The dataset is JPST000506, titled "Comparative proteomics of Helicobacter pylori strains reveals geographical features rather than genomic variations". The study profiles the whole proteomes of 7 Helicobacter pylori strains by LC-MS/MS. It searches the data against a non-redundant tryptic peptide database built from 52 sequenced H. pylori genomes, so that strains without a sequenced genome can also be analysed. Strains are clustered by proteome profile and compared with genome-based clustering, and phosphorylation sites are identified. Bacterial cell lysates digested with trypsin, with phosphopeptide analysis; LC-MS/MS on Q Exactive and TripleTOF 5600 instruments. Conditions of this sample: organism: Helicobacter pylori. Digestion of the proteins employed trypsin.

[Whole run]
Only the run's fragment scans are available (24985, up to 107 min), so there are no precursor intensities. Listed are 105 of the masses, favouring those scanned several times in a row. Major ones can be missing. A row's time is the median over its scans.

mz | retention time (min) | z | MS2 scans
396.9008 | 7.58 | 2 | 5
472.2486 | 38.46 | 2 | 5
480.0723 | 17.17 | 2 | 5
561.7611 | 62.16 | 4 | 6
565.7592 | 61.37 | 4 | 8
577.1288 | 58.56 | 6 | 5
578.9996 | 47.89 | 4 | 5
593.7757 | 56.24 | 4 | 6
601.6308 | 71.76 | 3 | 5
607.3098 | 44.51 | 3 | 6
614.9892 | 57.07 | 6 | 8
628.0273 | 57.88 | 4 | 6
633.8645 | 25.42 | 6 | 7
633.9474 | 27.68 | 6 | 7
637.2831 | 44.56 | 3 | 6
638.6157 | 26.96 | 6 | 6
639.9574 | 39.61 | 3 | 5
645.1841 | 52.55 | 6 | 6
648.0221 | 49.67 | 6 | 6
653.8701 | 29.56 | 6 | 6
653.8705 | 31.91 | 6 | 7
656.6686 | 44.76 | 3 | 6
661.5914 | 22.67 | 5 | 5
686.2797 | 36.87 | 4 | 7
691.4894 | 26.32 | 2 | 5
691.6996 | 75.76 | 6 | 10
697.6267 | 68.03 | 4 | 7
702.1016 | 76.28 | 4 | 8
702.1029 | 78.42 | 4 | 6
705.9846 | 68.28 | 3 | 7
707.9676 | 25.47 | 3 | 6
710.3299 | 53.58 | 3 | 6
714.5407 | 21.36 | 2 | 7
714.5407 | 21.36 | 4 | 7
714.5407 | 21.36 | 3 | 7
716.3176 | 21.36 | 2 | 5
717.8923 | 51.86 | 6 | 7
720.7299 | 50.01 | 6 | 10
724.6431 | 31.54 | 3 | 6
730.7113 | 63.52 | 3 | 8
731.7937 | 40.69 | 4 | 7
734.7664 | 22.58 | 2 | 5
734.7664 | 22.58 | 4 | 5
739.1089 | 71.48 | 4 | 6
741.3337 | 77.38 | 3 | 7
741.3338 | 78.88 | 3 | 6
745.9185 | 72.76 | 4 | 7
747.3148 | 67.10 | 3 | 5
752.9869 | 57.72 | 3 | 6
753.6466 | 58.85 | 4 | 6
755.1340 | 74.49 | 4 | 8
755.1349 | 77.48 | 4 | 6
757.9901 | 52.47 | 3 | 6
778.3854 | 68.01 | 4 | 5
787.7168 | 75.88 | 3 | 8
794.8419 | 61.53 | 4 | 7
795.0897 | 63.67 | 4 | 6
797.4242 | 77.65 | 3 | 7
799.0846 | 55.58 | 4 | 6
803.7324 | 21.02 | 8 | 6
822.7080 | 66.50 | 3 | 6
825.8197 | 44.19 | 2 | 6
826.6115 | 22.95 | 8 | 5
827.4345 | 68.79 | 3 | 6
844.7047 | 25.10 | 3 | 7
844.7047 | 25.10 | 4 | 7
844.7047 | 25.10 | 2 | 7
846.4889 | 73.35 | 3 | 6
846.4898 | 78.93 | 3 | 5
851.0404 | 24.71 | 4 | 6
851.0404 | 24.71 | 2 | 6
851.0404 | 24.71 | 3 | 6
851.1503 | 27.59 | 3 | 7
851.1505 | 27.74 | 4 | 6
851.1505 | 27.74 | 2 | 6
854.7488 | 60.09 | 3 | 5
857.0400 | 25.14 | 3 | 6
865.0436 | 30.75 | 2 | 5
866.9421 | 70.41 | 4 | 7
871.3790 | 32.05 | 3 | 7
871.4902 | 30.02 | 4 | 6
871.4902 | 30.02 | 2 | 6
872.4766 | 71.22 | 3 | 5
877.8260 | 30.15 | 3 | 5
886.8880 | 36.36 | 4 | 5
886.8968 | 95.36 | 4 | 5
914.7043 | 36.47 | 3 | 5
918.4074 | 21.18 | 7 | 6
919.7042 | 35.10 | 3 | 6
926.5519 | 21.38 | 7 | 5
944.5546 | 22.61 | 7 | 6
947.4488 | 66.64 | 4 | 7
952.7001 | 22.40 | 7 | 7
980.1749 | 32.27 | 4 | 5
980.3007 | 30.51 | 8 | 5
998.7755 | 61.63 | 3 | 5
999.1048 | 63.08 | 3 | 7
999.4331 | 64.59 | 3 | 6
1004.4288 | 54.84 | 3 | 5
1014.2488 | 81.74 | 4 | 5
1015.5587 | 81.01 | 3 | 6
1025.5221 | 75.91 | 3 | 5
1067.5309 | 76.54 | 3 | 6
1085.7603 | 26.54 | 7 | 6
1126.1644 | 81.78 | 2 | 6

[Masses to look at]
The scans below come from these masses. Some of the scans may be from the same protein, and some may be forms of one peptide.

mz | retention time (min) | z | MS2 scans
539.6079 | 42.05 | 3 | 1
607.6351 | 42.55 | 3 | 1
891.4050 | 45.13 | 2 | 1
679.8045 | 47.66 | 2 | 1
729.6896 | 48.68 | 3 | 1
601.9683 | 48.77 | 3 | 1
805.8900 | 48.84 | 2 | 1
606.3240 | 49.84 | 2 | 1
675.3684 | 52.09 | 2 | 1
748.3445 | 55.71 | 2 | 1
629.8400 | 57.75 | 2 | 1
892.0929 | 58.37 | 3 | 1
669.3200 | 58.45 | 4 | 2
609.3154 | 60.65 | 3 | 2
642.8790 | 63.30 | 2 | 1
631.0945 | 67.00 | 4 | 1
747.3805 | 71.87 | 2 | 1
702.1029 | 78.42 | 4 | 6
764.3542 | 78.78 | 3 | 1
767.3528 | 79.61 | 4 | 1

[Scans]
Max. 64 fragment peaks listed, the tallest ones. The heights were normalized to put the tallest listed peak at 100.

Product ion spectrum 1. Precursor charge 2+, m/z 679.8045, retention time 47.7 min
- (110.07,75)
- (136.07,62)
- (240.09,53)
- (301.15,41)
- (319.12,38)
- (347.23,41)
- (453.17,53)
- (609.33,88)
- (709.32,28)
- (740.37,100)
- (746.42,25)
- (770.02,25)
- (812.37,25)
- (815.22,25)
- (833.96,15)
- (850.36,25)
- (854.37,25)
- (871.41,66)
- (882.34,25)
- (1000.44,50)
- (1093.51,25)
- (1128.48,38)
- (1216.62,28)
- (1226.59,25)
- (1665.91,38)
Best match: ETQEMMDFSIK
P(correct): 99%
Interpreted peaks:
- (110.07,75) ?
- (136.07,62) ?
- (240.09,53) ?
- (301.15,41) ?
- (319.12,38) ?
- (347.23,41) y3
- (453.17,53) ?
- (609.33,88) y5
- (709.32,28) ?
- (740.37,100) y6
- (746.42,25) ?
- (770.02,25) ?
- (812.37,25) ?
- (815.22,25) ?
- (833.96,15) ?
- (850.36,25) ?
- (854.37,25) y7-17
- (871.41,66) y7
- (882.34,25) ?
- (1000.44,50) y8
- (1093.51,25) ?
- (1128.48,38) y9
- (1216.62,28) ?
- (1226.59,25) ?
- (1665.91,38) ?

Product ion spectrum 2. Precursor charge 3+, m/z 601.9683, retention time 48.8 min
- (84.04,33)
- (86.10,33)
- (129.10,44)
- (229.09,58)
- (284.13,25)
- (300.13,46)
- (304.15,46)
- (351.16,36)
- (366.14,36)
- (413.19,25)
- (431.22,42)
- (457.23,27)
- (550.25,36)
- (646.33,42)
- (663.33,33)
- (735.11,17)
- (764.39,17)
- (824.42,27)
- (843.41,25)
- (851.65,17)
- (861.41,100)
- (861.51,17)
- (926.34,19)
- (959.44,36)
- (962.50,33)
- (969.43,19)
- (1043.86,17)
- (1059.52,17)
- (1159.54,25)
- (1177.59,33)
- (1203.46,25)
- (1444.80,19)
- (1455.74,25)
Best match: NNATILTNTPTLMDER
P(correct): 99%
Interpreted peaks:
- (84.04,33) imm. E-18
- (86.10,33) imm. L/I
- (129.10,44) ?
- (229.09,58) b2
- (284.13,25) ?
- (300.13,46) b3
- (304.15,46) y2
- (351.16,36) ?
- (366.14,36) ?
- (413.19,25) ?
- (431.22,42) y7^2
- (457.23,27) ?
- (550.25,36) y4
- (646.33,42) ?
- (663.33,33) y5
- (735.11,17) ?
- (764.39,17) y6
- (824.42,27) b8-18
- (843.41,25) y7-18
- (851.65,17) ?
- (861.41,100) y7
- (861.51,17) ?
- (926.34,19) ?
- (959.44,36) ?
- (962.50,33) y8
- (969.43,19) ?
- (1043.86,17) ?
- (1059.52,17) y9-17
- (1159.54,25) y10-18
- (1177.59,33) y10
- (1203.46,25) ?
- (1444.80,19) ?
- (1455.74,25) ?

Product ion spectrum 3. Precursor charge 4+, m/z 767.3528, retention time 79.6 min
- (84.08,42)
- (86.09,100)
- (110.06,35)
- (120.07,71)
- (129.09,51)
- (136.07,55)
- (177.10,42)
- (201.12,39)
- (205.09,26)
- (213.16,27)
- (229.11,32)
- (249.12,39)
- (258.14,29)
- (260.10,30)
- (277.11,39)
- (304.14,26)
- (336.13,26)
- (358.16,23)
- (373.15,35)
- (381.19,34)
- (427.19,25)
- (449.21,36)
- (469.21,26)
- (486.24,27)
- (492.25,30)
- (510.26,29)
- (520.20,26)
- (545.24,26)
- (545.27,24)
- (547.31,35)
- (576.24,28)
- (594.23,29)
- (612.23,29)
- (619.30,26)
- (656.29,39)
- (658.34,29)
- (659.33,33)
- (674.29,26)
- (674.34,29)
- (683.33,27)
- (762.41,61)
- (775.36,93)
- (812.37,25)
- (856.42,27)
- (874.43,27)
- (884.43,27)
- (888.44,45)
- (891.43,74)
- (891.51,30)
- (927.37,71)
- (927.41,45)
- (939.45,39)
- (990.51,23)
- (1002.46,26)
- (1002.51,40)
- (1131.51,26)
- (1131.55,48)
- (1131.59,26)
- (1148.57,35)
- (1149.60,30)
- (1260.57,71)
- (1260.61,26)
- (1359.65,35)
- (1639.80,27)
Best match: FEGYDLSDIMQGFGFVEENLTEC(+57.02)THK
P(correct): 99%
Interpreted peaks:
- (84.08,42) ?
- (86.09,100) ?
- (110.06,35) ?
- (120.07,71) ?
- (129.09,51) ?
- (136.07,55) ?
- (177.10,42) ?
- (201.12,39) ?
- (205.09,26) ?
- (213.16,27) ?
- (229.11,32) ?
- (249.12,39) a2
- (258.14,29) ?
- (260.10,30) ?
- (277.11,39) b2
- (304.14,26) ?
- (336.13,26) ?
- (358.16,23) internal VEE
- (373.15,35) ?
- (381.19,34) ?
- (427.19,25) ?
- (449.21,36) internal GYDL
- (469.21,26) ?
- (486.24,27) ?
- (492.25,30) ?
- (510.26,29) ?
- (520.20,26) ?
- (545.24,26) y4
- (545.27,24) ?
- (547.31,35) ?
- (576.24,28) ?
- (594.23,29) b5-18
- (612.23,29) b5
- (619.30,26) ?
- (656.29,39) y5-18
- (658.34,29) ?
- (659.33,33) ?
- (674.29,26) y5
- (674.34,29) ?
- (683.33,27) ?
- (762.41,61) ?
- (775.36,93) y6
- (812.37,25) b7
- (856.42,27) ?
- (874.43,27) ?
- (884.43,27) y15^2
- (888.44,45) y7
- (891.43,74) ?
- (891.51,30) ?
- (927.37,71) b8
- (927.41,45) ?
- (939.45,39) y16-18^2
- (990.51,23) ?
- (1002.46,26) y8
- (1002.51,40) ?
- (1131.51,26) y9
- (1131.55,48) ?
- (1131.59,26) ?
- (1148.57,35) ?
- (1149.60,30) ?
- (1260.57,71) y10
- (1260.61,26) ?
- (1359.65,35) y11
- (1639.80,27) ?

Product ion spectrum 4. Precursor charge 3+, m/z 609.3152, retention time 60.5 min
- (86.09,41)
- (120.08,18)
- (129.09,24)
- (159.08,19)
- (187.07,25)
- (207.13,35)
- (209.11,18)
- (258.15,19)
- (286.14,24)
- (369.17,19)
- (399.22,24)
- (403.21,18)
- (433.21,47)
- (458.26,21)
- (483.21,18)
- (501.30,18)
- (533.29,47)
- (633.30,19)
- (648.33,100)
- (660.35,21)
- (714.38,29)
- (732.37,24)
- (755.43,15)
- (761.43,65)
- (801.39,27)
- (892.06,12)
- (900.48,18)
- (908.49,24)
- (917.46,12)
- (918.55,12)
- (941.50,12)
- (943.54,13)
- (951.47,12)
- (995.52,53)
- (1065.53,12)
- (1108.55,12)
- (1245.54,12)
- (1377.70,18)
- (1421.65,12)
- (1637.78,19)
Best match: FVGEIEGVSFIDASVEK
P(correct): 90%
Interpreted peaks:
- (86.09,41) ?
- (120.08,18) ?
- (129.09,24) ?
- (159.08,19) ?
- (187.07,25) internal GE
- (207.13,35) ?
- (209.11,18) ?
- (258.15,19) y2-18
- (286.14,24) internal VGE
- (369.17,19) ?
- (399.22,24) ?
- (403.21,18) ?
- (433.21,47) b4
- (458.26,21) ?
- (483.21,18) ?
- (501.30,18) ?
- (533.29,47) y5
- (633.30,19) ?
- (648.33,100) y6
- (660.35,21) ?
- (714.38,29) b7-18
- (732.37,24) b7
- (755.43,15) ?
- (761.43,65) y7
- (801.39,27) ?
- (892.06,12) ?
- (900.48,18) b9-18
- (908.49,24) y8
- (917.46,12) ?
- (918.55,12) ?
- (941.50,12) ?
- (943.54,13) ?
- (951.47,12) ?
- (995.52,53) y9
- (1065.53,12) b10
- (1108.55,12) ?
- (1245.54,12) ?
- (1377.70,18) ?
- (1421.65,12) ?
- (1637.78,19) ?

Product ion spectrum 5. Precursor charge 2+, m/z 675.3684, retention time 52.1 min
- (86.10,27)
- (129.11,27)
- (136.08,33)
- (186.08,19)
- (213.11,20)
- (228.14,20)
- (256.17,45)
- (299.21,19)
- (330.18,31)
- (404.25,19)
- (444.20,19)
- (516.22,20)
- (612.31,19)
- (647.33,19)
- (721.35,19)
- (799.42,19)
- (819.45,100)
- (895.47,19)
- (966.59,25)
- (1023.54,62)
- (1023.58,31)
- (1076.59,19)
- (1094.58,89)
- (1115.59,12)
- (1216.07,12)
Best match: VGVAGFGGLGSMAVK
P(correct): 60%
Interpreted peaks:
- (86.10,27) imm. L/I
- (129.11,27) a2
- (136.08,33) ?
- (186.08,19) ?
- (213.11,20) ?
- (228.14,20) internal GVA
- (256.17,45) b3
- (299.21,19) ?
- (330.18,31) ?
- (404.25,19) ?
- (444.20,19) ?
- (516.22,20) ?
- (612.31,19) ?
- (647.33,19) ?
- (721.35,19) ?
- (799.42,19) ?
- (819.45,100) y9
- (895.47,19) ?
- (966.59,25) ?
- (1023.54,62) y11
- (1023.58,31) ?
- (1076.59,19) y12-18
- (1094.58,89) y12
- (1115.59,12) ?
- (1216.07,12) ?

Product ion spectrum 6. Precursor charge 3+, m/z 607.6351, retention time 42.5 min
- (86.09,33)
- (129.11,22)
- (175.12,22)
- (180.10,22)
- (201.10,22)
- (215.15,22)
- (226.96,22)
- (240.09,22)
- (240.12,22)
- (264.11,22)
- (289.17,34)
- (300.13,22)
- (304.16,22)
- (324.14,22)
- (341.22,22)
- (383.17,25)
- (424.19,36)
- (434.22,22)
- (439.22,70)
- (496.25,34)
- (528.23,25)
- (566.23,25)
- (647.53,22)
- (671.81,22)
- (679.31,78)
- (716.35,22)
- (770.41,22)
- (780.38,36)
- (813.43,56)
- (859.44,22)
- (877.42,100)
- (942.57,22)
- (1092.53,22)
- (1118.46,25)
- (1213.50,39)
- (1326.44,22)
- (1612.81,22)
Best match: NNATILTNTPTLM(+15.99)DER selected as M+1
P(correct): 70%
Alternative assignments: NNATILTN(+0.98)TPTLM(+15.99)DER (prob. 25%)
The 1 Da shift has two readings: isotope or deamidation.
Interpreted peaks, taking the likeliest candidate:
- (86.09,33) ?
- (129.11,22) ?
- (175.12,22) y1
- (180.10,22) ?
- (201.10,22) a2
- (215.15,22) ?
- (226.96,22) ?
- (240.09,22) ?
- (240.12,22) ?
- (264.11,22) ?
- (289.17,34) ?
- (300.13,22) b3
- (304.16,22) y2
- (324.14,22) ?
- (341.22,22) ?
- (383.17,25) b4-18
- (424.19,36) ?
- (434.22,22) ?
- (439.22,70) y7^2
- (496.25,34) b5-18
- (528.23,25) ?
- (566.23,25) y4
- (647.53,22) ?
- (671.81,22) ?
- (679.31,78) y5
- (716.35,22) ?
- (770.41,22) ?
- (780.38,36) y6
- (813.43,56) y7-64
- (859.44,22) y7-18
- (877.42,100) y7
- (942.57,22) ?
- (1092.53,22) y9
- (1118.46,25) ?
- (1213.50,39) ?
- (1326.44,22) ?
- (1612.81,22) ?

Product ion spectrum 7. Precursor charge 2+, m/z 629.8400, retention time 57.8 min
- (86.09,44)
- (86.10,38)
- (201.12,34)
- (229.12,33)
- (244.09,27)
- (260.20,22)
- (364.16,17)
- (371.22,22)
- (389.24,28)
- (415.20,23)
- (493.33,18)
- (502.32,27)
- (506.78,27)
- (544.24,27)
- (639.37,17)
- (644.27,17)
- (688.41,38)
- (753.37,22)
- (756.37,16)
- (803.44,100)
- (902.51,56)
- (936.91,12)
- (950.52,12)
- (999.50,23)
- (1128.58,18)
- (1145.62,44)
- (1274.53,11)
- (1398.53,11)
Best match: LDQVDWLELK
P(correct): 99%
Interpreted peaks:
- (86.09,44) ?
- (86.10,38) a1
- (201.12,34) a2
- (229.12,33) b2
- (244.09,27) internal DQ
- (260.20,22) y2
- (364.16,17) ?
- (371.22,22) y3-18
- (389.24,28) y3
- (415.20,23) internal DWL
- (493.33,18) ?
- (502.32,27) y4
- (506.78,27) y8-18^2
- (544.24,27) internal DWLE
- (639.37,17) ?
- (644.27,17) ?
- (688.41,38) y5
- (753.37,22) ?
- (756.37,16) ?
- (803.44,100) y6
- (902.51,56) y7
- (936.91,12) ?
- (950.52,12) ?
- (999.50,23) b8
- (1128.58,18) y9-17
- (1145.62,44) y9
- (1274.53,11) ?
- (1398.53,11) ?

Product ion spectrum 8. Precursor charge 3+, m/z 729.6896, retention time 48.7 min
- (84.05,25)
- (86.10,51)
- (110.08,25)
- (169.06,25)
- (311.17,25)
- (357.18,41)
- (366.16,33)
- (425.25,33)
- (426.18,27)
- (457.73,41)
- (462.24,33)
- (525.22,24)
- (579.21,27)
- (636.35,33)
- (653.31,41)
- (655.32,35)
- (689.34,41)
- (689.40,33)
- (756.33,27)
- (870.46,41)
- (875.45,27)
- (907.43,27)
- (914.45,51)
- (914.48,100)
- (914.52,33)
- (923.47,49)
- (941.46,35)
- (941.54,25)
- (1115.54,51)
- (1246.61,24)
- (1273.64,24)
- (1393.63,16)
Best match: ANLENLTNAMSNPQNLSNNK
P(correct): 45%
Alternative assignments: ANIENLTNAMSNPQNLSNNK (prob. 45%)
Mass alone cannot separate the I and L versions.
Interpreted peaks, taking the likeliest candidate:
- (84.05,25) ?
- (86.10,51) imm. L/I
- (110.08,25) ?
- (169.06,25) b2-17
- (311.17,25) ?
- (357.18,41) internal NLE
- (366.16,33) ?
- (425.25,33) ?
- (426.18,27) ?
- (457.73,41) y8^2
- (462.24,33) y4
- (525.22,24) b5-17
- (579.21,27) ?
- (636.35,33) ?
- (653.31,41) ?
- (655.32,35) b6
- (689.34,41) y6
- (689.40,33) ?
- (756.33,27) ?
- (870.46,41) b8
- (875.45,27) ?
- (907.43,27) ?
- (914.45,51) ?
- (914.48,100) y8
- (914.52,33) ?
- (923.47,49) b9-18
- (941.46,35) b9
- (941.54,25) ?
- (1115.54,51) y10
- (1246.61,24) y11
- (1273.64,24) ?
- (1393.63,16) ?

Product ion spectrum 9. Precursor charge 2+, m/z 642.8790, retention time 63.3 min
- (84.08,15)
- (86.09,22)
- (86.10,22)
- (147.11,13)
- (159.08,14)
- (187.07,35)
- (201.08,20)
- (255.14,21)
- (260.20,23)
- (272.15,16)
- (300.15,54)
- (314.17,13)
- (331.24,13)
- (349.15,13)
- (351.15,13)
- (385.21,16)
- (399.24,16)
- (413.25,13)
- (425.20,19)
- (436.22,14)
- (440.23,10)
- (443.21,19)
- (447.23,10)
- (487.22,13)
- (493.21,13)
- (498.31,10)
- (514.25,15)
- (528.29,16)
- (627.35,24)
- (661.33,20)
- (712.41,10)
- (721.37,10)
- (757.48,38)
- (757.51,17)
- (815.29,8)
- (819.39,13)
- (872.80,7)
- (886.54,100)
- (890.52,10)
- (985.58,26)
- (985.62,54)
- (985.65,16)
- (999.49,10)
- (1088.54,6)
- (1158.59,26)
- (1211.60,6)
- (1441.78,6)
Best match: DALVEIEAIAIK
P(correct): 99%
Interpreted peaks:
- (84.08,15) ?
- (86.09,22) ?
- (86.10,22) imm. L/I
- (147.11,13) y1
- (159.08,14) a2
- (187.07,35) b2
- (201.08,20) internal EA
- (255.14,21) ?
- (260.20,23) y2
- (272.15,16) a3
- (300.15,54) b3
- (314.17,13) internal IEA
- (331.24,13) y3
- (349.15,13) ?
- (351.15,13) ?
- (385.21,16) internal EAIA
- (399.24,16) b4
- (413.25,13) ?
- (425.20,19) ?
- (436.22,14) ?
- (440.23,10) ?
- (443.21,19) internal EIEA
- (447.23,10) ?
- (487.22,13) ?
- (493.21,13) ?
- (498.31,10) ?
- (514.25,15) ?
- (528.29,16) ?
- (627.35,24) ?
- (661.33,20) ?
- (712.41,10) ?
- (721.37,10) ?
- (757.48,38) y7
- (757.51,17) ?
- (815.29,8) ?
- (819.39,13) ?
- (872.80,7) ?
- (886.54,100) y8
- (890.52,10) ?
- (985.58,26) y9
- (985.62,54) ?
- (985.65,16) ?
- (999.49,10) ?
- (1088.54,6) ?
- (1158.59,26) ?
- (1211.60,6) ?
- (1441.78,6) ?

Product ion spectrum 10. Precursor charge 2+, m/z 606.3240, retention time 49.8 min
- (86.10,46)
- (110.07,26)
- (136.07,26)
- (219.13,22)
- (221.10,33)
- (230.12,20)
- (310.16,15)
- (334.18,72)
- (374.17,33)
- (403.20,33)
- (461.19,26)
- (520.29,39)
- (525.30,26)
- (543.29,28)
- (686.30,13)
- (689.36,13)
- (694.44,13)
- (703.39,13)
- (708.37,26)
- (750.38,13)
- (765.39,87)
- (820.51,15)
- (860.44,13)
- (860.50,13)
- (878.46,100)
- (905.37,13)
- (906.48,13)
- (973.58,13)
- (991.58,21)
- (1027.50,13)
Best match: GYLLGTSPFEK
P(correct): 99%
Interpreted peaks:
- (86.10,46) imm. L/I
- (110.07,26) ?
- (136.07,26) ?
- (219.13,22) ?
- (221.10,33) b2
- (230.12,20) ?
- (310.16,15) ?
- (334.18,72) b3
- (374.17,33) ?
- (403.20,33) ?
- (461.19,26) ?
- (520.29,39) y4
- (525.30,26) ?
- (543.29,28) ?
- (686.30,13) ?
- (689.36,13) ?
- (694.44,13) ?
- (703.39,13) ?
- (708.37,26) y6
- (750.38,13) ?
- (765.39,87) y7
- (820.51,15) ?
- (860.44,13) y8-18
- (860.50,13) ?
- (878.46,100) y8
- (905.37,13) ?
- (906.48,13) ?
- (973.58,13) y9-18
- (991.58,21) y9
- (1027.50,13) ?

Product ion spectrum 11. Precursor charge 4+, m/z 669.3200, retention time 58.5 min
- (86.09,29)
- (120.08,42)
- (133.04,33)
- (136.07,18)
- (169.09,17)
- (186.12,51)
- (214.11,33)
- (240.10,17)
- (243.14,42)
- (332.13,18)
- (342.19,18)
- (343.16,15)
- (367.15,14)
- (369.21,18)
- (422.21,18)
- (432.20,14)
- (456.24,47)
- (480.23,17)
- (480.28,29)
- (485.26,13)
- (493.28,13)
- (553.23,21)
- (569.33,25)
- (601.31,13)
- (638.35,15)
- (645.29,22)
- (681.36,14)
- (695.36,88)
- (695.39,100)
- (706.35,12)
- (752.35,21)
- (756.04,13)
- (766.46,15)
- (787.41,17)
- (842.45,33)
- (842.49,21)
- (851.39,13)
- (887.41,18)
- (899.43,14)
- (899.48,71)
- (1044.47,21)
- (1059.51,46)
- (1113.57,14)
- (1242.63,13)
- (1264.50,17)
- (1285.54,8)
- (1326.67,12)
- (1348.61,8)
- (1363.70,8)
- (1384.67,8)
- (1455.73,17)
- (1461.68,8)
Best match: NVELIELEKEEEC(+57.02)C(+57.02)GFGGTFSVK
P(correct): 99%
Interpreted peaks:
- (86.09,29) imm. L/I
- (120.08,42) ?
- (133.04,33) ?
- (136.07,18) ?
- (169.09,17) ?
- (186.12,51) a2
- (214.11,33) b2
- (240.10,17) ?
- (243.14,42) ?
- (332.13,18) ?
- (342.19,18) ?
- (343.16,15) b3
- (367.15,14) ?
- (369.21,18) ?
- (422.21,18) ?
- (432.20,14) ?
- (456.24,47) b4
- (480.23,17) ?
- (480.28,29) y4
- (485.26,13) internal ELIE
- (493.28,13) ?
- (553.23,21) ?
- (569.33,25) b5
- (601.31,13) ?
- (638.35,15) y6
- (645.29,22) ?
- (681.36,14) b6-17
- (695.36,88) y7
- (695.39,100) ?
- (706.35,12) ?
- (752.35,21) ?
- (756.04,13) ?
- (766.46,15) ?
- (787.41,17) ?
- (842.45,33) y8
- (842.49,21) ?
- (851.39,13) ?
- (887.41,18) ?
- (899.43,14) ?
- (899.48,71) y9
- (1044.47,21) y18-18^2
- (1059.51,46) y10
- (1113.57,14) ?
- (1242.63,13) ?
- (1264.50,17) ?
- (1285.54,8) ?
- (1326.67,12) b11
- (1348.61,8) y12
- (1363.70,8) ?
- (1384.67,8) ?
- (1455.73,17) b12
- (1461.68,8) ?

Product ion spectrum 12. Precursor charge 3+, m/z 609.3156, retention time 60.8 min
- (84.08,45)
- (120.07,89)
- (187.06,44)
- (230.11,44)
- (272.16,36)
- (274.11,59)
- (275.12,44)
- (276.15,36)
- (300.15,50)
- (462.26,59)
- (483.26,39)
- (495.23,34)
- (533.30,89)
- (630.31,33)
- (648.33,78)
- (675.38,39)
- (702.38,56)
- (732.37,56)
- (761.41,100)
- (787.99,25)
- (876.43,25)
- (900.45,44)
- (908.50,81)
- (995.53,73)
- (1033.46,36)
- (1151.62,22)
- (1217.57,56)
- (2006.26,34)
Same precursor as scan 4 and at about the same time. The peaks in common include scan 4's b7, y5, y6, y8 and y9.
Best match: FVGEIEGVSFIDASVEK
P(correct): 99%
Interpreted peaks:
- (84.08,45) ?
- (120.07,89) ?
- (187.06,44) ?
- (230.11,44) ?
- (272.16,36) ?
- (274.11,59) internal DAS
- (275.12,44) ?
- (276.15,36) y2
- (300.15,50) ?
- (462.26,59) y4
- (483.26,39) ?
- (495.23,34) ?
- (533.30,89) y5
- (630.31,33) y6-18
- (648.33,78) y6
- (675.38,39) ?
- (702.38,56) ?
- (732.37,56) b7
- (761.41,100) y7
- (787.99,25) ?
- (876.43,25) ?
- (900.45,44) b9-18
- (908.50,81) y8
- (995.53,73) y9
- (1033.46,36) ?
- (1151.62,22) y11
- (1217.57,56) ?
- (2006.26,34) ?

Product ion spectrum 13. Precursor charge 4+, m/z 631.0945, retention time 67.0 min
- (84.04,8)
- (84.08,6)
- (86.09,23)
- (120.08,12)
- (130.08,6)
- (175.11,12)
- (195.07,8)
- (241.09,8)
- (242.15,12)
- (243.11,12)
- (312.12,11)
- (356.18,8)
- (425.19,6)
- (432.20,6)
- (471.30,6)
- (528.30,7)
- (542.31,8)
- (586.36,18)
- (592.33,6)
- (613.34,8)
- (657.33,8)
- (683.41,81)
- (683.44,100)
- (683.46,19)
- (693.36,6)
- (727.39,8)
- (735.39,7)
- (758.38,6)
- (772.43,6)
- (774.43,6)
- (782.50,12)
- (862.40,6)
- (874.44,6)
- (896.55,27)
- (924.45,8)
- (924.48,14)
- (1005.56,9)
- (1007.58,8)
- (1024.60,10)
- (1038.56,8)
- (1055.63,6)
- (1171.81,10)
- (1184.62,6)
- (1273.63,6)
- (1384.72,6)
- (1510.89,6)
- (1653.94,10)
Best match: ALTQQANQSIEEALQNVPGLQIR
P(correct): 99%
Interpreted peaks:
- (84.04,8) ?
- (84.08,6) ?
- (86.09,23) ?
- (120.08,12) ?
- (130.08,6) ?
- (175.11,12) y1
- (195.07,8) ?
- (241.09,8) ?
- (242.15,12) ?
- (243.11,12) ?
- (312.12,11) ?
- (356.18,8) ?
- (425.19,6) ?
- (432.20,6) ?
- (471.30,6) ?
- (528.30,7) ?
- (542.31,8) b5
- (586.36,18) y5
- (592.33,6) ?
- (613.34,8) b6
- (657.33,8) ?
- (683.41,81) y6
- (683.44,100) ?
- (683.46,19) ?
- (693.36,6) ?
- (727.39,8) b7
- (735.39,7) ?
- (758.38,6) ?
- (772.43,6) ?
- (774.43,6) ?
- (782.50,12) y7
- (862.40,6) ?
- (874.44,6) ?
- (896.55,27) y8
- (924.45,8) b9-18
- (924.48,14) ?
- (1005.56,9) ?
- (1007.58,8) y9-17
- (1024.60,10) y9
- (1038.56,8) b10-17
- (1055.63,6) ?
- (1171.81,10) ?
- (1184.62,6) b11
- (1273.63,6) ?
- (1384.72,6) b13
- (1510.89,6) ?
- (1653.94,10) ?

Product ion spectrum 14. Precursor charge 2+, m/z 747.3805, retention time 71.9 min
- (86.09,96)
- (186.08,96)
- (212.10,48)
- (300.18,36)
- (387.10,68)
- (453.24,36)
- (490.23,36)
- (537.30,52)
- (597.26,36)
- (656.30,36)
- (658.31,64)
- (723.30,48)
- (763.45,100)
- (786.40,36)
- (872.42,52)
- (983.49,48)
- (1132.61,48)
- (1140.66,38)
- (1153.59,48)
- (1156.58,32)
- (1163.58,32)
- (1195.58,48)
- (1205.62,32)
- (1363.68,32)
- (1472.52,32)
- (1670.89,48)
Best match: none found

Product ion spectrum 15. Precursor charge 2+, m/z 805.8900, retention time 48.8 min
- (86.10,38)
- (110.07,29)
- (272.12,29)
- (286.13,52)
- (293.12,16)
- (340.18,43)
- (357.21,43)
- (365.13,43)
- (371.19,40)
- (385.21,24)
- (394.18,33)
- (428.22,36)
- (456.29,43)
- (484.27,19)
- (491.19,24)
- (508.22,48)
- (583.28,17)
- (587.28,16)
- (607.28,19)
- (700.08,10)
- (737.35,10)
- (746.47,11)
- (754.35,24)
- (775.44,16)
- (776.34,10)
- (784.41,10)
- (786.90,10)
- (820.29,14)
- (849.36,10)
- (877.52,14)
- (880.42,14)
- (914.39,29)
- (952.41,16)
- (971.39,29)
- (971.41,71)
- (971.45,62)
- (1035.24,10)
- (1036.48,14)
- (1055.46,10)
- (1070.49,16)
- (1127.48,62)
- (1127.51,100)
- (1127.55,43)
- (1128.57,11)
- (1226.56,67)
Best match: IGDVVGVGC(+57.02)FVNSC(+57.02)K
P(correct): 99%
Interpreted peaks:
- (86.10,38) imm. L/I
- (110.07,29) ?
- (272.12,29) internal GDV
- (286.13,52) b3
- (293.12,16) ?
- (340.18,43) ?
- (357.21,43) a4
- (365.13,43) internal GC(+57.02)F
- (371.19,40) internal GDVV
- (385.21,24) b4
- (394.18,33) y3
- (428.22,36) ?
- (456.29,43) a5
- (484.27,19) b5
- (491.19,24) y4-17
- (508.22,48) y4
- (583.28,17) ?
- (587.28,16) ?
- (607.28,19) y5
- (700.08,10) ?
- (737.35,10) y6-17
- (746.47,11) ?
- (754.35,24) y6
- (775.44,16) ?
- (776.34,10) ?
- (784.41,10) ?
- (786.90,10) ?
- (820.29,14) ?
- (849.36,10) ?
- (877.52,14) ?
- (880.42,14) ?
- (914.39,29) y7
- (952.41,16) ?
- (971.39,29) ?
- (971.41,71) y8
- (971.45,62) ?
- (1035.24,10) ?
- (1036.48,14) ?
- (1055.46,10) ?
- (1070.49,16) y9
- (1127.48,62) ?
- (1127.51,100) y10
- (1127.55,43) ?
- (1128.57,11) ?
- (1226.56,67) y11

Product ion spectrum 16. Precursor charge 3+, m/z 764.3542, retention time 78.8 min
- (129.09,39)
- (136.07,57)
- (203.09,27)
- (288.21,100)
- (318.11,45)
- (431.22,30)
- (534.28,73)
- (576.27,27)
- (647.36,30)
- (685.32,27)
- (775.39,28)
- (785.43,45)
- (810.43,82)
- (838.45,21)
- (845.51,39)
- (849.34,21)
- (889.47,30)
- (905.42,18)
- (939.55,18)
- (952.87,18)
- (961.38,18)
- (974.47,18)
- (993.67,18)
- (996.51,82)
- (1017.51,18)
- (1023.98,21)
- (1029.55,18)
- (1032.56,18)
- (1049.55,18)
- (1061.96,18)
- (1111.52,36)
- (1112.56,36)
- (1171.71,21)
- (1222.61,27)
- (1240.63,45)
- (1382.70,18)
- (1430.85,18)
Best match: GFMADVTESLEDGEYLMDIR
P(correct): 90%
Interpreted peaks:
- (129.09,39) ?
- (136.07,57) ?
- (203.09,27) ?
- (288.21,100) y2
- (318.11,45) internal MAD
- (431.22,30) internal TESL
- (534.28,73) y4
- (576.27,27) ?
- (647.36,30) y5
- (685.32,27) ?
- (775.39,28) ?
- (785.43,45) ?
- (810.43,82) y6
- (838.45,21) ?
- (845.51,39) ?
- (849.34,21) ?
- (889.47,30) ?
- (905.42,18) ?
- (939.55,18) ?
- (952.87,18) ?
- (961.38,18) ?
- (974.47,18) ?
- (993.67,18) ?
- (996.51,82) y8
- (1017.51,18) ?
- (1023.98,21) ?
- (1029.55,18) ?
- (1032.56,18) ?
- (1049.55,18) ?
- (1061.96,18) ?
- (1111.52,36) y9
- (1112.56,36) ?
- (1171.71,21) ?
- (1222.61,27) ?
- (1240.63,45) ?
- (1382.70,18) ?
- (1430.85,18) ?

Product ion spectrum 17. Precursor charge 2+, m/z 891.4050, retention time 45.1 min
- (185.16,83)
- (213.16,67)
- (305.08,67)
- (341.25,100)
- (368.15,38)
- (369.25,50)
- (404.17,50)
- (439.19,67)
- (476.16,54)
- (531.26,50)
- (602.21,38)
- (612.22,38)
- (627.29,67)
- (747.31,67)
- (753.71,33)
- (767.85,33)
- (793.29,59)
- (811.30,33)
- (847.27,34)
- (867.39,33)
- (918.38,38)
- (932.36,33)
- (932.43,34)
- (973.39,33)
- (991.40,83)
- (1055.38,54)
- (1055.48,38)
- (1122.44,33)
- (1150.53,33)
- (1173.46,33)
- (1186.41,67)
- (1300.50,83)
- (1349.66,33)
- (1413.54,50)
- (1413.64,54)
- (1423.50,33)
Best match: LVGVLNMEDESGM(+15.99)DEK
P(correct): 90%
Interpreted peaks:
- (185.16,83) a2
- (213.16,67) b2
- (305.08,67) ?
- (341.25,100) a4
- (368.15,38) ?
- (369.25,50) b4
- (404.17,50) ?
- (439.19,67) ?
- (476.16,54) ?
- (531.26,50) ?
- (602.21,38) ?
- (612.22,38) ?
- (627.29,67) ?
- (747.31,67) y7-64
- (753.71,33) ?
- (767.85,33) ?
- (793.29,59) y7-18
- (811.30,33) y7
- (847.27,34) ?
- (867.39,33) ?
- (918.38,38) ?
- (932.36,33) ?
- (932.43,34) ?
- (973.39,33) ?
- (991.40,83) ?
- (1055.38,54) y9
- (1055.48,38) ?
- (1122.44,33) ?
- (1150.53,33) ?
- (1173.46,33) ?
- (1186.41,67) y10
- (1300.50,83) y11
- (1349.66,33) ?
- (1413.54,50) y12
- (1413.64,54) ?
- (1423.50,33) ?

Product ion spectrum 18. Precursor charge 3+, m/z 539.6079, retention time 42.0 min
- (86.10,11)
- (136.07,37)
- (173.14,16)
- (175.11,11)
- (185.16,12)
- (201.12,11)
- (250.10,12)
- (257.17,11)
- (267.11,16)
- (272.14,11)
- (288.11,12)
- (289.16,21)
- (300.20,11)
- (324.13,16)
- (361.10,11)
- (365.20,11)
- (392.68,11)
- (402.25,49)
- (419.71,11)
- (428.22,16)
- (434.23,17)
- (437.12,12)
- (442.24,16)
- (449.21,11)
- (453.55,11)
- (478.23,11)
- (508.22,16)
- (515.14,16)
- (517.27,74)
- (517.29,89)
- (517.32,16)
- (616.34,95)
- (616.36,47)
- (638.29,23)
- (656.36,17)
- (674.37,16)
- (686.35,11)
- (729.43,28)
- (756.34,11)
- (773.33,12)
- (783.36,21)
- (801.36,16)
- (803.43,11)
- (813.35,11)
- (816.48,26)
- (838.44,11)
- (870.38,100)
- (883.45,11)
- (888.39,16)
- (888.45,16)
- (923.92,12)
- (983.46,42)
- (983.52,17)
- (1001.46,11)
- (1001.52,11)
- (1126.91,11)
Best match: NIHEGSYSLVDLNR
P(correct): 99%
Interpreted peaks:
- (86.10,11) ?
- (136.07,37) ?
- (173.14,16) ?
- (175.11,11) y1
- (185.16,12) ?
- (201.12,11) internal SL
- (250.10,12) ?
- (257.17,11) ?
- (267.11,16) internal HE
- (272.14,11) y2-17
- (288.11,12) ?
- (289.16,21) y2
- (300.20,11) ?
- (324.13,16) internal HEG
- (361.10,11) ?
- (365.20,11) b3
- (392.68,11) b7-17^2
- (402.25,49) y3
- (419.71,11) ?
- (428.22,16) ?
- (434.23,17) ?
- (437.12,12) ?
- (442.24,16) internal VDLN
- (449.21,11) ?
- (453.55,11) ?
- (478.23,11) ?
- (508.22,16) ?
- (515.14,16) ?
- (517.27,74) y4
- (517.29,89) ?
- (517.32,16) ?
- (616.34,95) y5
- (616.36,47) ?
- (638.29,23) b6
- (656.36,17) ?
- (674.37,16) ?
- (686.35,11) y12-18^2
- (729.43,28) y6
- (756.34,11) ?
- (773.33,12) ?
- (783.36,21) b7-18
- (801.36,16) b7
- (803.43,11) ?
- (813.35,11) ?
- (816.48,26) y7
- (838.44,11) ?
- (870.38,100) b8-18
- (883.45,11) ?
- (888.39,16) b8
- (888.45,16) ?
- (923.92,12) ?
- (983.46,42) b9-18
- (983.52,17) ?
- (1001.46,11) b9
- (1001.52,11) ?
- (1126.91,11) ?

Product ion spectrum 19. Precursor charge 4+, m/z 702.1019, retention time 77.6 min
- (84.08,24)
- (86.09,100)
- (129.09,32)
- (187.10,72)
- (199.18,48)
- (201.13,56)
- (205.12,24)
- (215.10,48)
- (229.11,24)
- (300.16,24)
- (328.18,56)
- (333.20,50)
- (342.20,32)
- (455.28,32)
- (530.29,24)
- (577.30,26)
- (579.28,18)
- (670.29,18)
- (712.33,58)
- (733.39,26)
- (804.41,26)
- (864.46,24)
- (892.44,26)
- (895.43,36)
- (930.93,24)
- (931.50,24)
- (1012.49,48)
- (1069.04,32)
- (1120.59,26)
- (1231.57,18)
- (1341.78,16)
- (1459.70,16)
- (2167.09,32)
Best match: DVLIDILYAGIC(+57.02)HSDIHSAYSEWK
P(correct): 90%
Interpreted peaks:
- (84.08,24) ?
- (86.09,100) ?
- (129.09,32) ?
- (187.10,72) a2
- (199.18,48) ?
- (201.13,56) ?
- (205.12,24) ?
- (215.10,48) b2
- (229.11,24) ?
- (300.16,24) ?
- (328.18,56) b3
- (333.20,50) y2
- (342.20,32) ?
- (455.28,32) ?
- (530.29,24) ?
- (577.30,26) ?
- (579.28,18) ?
- (670.29,18) ?
- (712.33,58) y5
- (733.39,26) b13-18^2
- (804.41,26) ?
- (864.46,24) y22^3
- (892.44,26) ?
- (895.43,36) y15^2
- (930.93,24) y16^2
- (931.50,24) ?
- (1012.49,48) y17^2
- (1069.04,32) y18^2
- (1120.59,26) y9
- (1231.57,18) ?
- (1341.78,16) ?
- (1459.70,16) y12
- (2167.09,32) ?

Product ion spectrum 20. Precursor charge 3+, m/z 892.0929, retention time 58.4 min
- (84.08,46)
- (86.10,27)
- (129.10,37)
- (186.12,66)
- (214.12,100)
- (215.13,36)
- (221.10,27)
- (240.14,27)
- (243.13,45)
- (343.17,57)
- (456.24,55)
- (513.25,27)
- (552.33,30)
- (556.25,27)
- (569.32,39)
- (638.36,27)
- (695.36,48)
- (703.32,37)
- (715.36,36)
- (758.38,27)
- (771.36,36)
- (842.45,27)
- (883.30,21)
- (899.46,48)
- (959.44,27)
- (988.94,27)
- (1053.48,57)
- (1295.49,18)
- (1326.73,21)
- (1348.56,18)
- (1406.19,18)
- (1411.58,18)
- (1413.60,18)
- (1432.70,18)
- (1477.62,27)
Same neutral mass as scan 11, in a different charge state and at about the same time. Recurring here: scan 11's b2, b3, b4, b5, y7, y8 and y9.
Best match: NVELIELEKEEEC(+57.02)C(+57.02)GFGGTFSVK
P(correct): 99%
Interpreted peaks:
- (84.08,46) imm. K-17
- (86.10,27) imm. L/I
- (129.10,37) y1-18
- (186.12,66) a2
- (214.12,100) b2
- (215.13,36) ?
- (221.10,27) ?
- (240.14,27) ?
- (243.13,45) internal EL
- (343.17,57) b3
- (456.24,55) b4
- (513.25,27) ?
- (552.33,30) ?
- (556.25,27) ?
- (569.32,39) b5
- (638.36,27) y6
- (695.36,48) y7
- (703.32,37) ?
- (715.36,36) ?
- (758.38,27) ?
- (771.36,36) ?
- (842.45,27) y8
- (883.30,21) ?
- (899.46,48) y9
- (959.44,27) ?
- (988.94,27) y17^2
- (1053.48,57) y18^2
- (1295.49,18) ?
- (1326.73,21) b11
- (1348.56,18) y12
- (1406.19,18) ?
- (1411.58,18) ?
- (1413.60,18) ?
- (1432.70,18) ?
- (1477.62,27) y13

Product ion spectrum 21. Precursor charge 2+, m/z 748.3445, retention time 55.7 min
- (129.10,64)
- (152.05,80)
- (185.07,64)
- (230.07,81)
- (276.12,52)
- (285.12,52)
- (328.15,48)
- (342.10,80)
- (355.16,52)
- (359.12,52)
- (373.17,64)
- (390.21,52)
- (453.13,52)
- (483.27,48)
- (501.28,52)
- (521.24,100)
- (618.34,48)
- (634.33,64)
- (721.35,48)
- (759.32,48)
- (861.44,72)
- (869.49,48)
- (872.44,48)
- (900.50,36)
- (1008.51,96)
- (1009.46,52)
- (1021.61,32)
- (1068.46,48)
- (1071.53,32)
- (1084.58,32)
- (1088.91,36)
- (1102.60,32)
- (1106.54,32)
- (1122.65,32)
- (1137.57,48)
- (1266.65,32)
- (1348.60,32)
Best match: DNEEFLNLMNEK
P(correct): 99%
Interpreted peaks:
- (129.10,64) y1-18
- (152.05,80) ?
- (185.07,64) ?
- (230.07,81) b2
- (276.12,52) ?
- (285.12,52) ?
- (328.15,48) ?
- (342.10,80) b3-17
- (355.16,52) ?
- (359.12,52) b3
- (373.17,64) y3-17
- (390.21,52) y3
- (453.13,52) ?
- (483.27,48) ?
- (501.28,52) ?
- (521.24,100) y4
- (618.34,48) ?
- (634.33,64) y5
- (721.35,48) ?
- (759.32,48) ?
- (861.44,72) y7
- (869.49,48) ?
- (872.44,48) ?
- (900.50,36) ?
- (1008.51,96) y8
- (1009.46,52) ?
- (1021.61,32) ?
- (1068.46,48) ?
- (1071.53,32) ?
- (1084.58,32) ?
- (1088.91,36) ?
- (1102.60,32) ?
- (1106.54,32) ?
- (1122.65,32) ?
- (1137.57,48) y9
- (1266.65,32) y10
- (1348.60,32) ?

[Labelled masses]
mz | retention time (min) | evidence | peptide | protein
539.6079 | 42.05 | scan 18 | NIHEGSYSLVDLNR | gatB
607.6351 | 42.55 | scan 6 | NNATILTNTPTLM(+15.99)DER selected as M+1 (uncertain) | a variant or close relative of NADH-quinone oxidoreductase subunit G (A0ABD6HSG3)
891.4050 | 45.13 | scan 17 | LVGVLNMEDESGM(+15.99)DEK | ppa
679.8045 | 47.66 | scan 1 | ETQEMMDFSIK | Alcohol dehydrogenase (A0A1Q9J8M6)
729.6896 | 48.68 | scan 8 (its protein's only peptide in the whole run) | ANLENLTNAMSNPQNLSNNK (I or L uncertain) | Sodium:calcium antiporter (A0AB36S3F7) (rests on one peptide)
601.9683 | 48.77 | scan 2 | NNATILTNTPTLMDER | a variant or close relative of NADH-quinone oxidoreductase subunit G (A0ABD6HSG3)
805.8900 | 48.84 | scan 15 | IGDVVGVGC(+57.02)FVNSC(+57.02)K | a variant or close relative of Alcohol dehydrogenase (A0A1Q9J8M6)
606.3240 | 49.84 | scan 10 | GYLLGTSPFEK | a variant or close relative of NADH-quinone oxidoreductase subunit G (A0ABD6HSG3)
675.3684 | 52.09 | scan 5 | VGVAGFGGLGSMAVK (uncertain) | Alcohol dehydrogenase (A0A1Q9J8M6), if the peptide is right
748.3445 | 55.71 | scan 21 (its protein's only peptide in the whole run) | DNEEFLNLMNEK | rho (rests on one peptide)
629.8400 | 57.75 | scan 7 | LDQVDWLELK | Poly E-rich protein (A0AAE7P663)
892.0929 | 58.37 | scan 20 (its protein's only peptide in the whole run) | NVELIELEKEEEC(+57.02)C(+57.02)GFGGTFSVK | (Fe-S)-binding protein (A0AB37V004) (rests on one peptide)
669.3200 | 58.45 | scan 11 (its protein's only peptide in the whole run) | NVELIELEKEEEC(+57.02)C(+57.02)GFGGTFSVK | (Fe-S)-binding protein (A0AB37V004) (rests on one peptide)
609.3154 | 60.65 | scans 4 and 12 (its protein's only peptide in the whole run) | FVGEIEGVSFIDASVEK | copP (rests on one peptide)
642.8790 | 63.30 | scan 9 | DALVEIEAIAIK | RidA family protein (A0A0L0PCU3) (or a close relative)
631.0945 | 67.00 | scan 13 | ALTQQANQSIEEALQNVPGLQIR | TonB-dependent receptor family protein (A0A7K1NZE2)
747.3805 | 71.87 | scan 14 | unlabelled | -
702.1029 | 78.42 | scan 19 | DVLIDILYAGIC(+57.02)HSDIHSAYSEWK | Alcohol dehydrogenase (A0A1Q9J8M6)
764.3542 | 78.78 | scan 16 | GFMADVTESLEDGEYLMDIR | Chemotaxis protein CheY (A0A1A9HAR0)
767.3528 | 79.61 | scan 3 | FEGYDLSDIMQGFGFVEENLTEC(+57.02)THK | NADH-quinone oxidoreductase subunit G (A0ABD6HSG3)

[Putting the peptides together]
- Scans 1, 15 and 19: 3 peptides of Alcohol dehydrogenase (BIZ48_05780, A0A1Q9J8M6) or of its close relatives. Scan 5 may belong here too.
- Scans 2, 3, 6 and 10: 3 peptides of NADH-quinone oxidoreductase subunit G (F7209_05235, A0ABD6HSG3) or of its close relatives.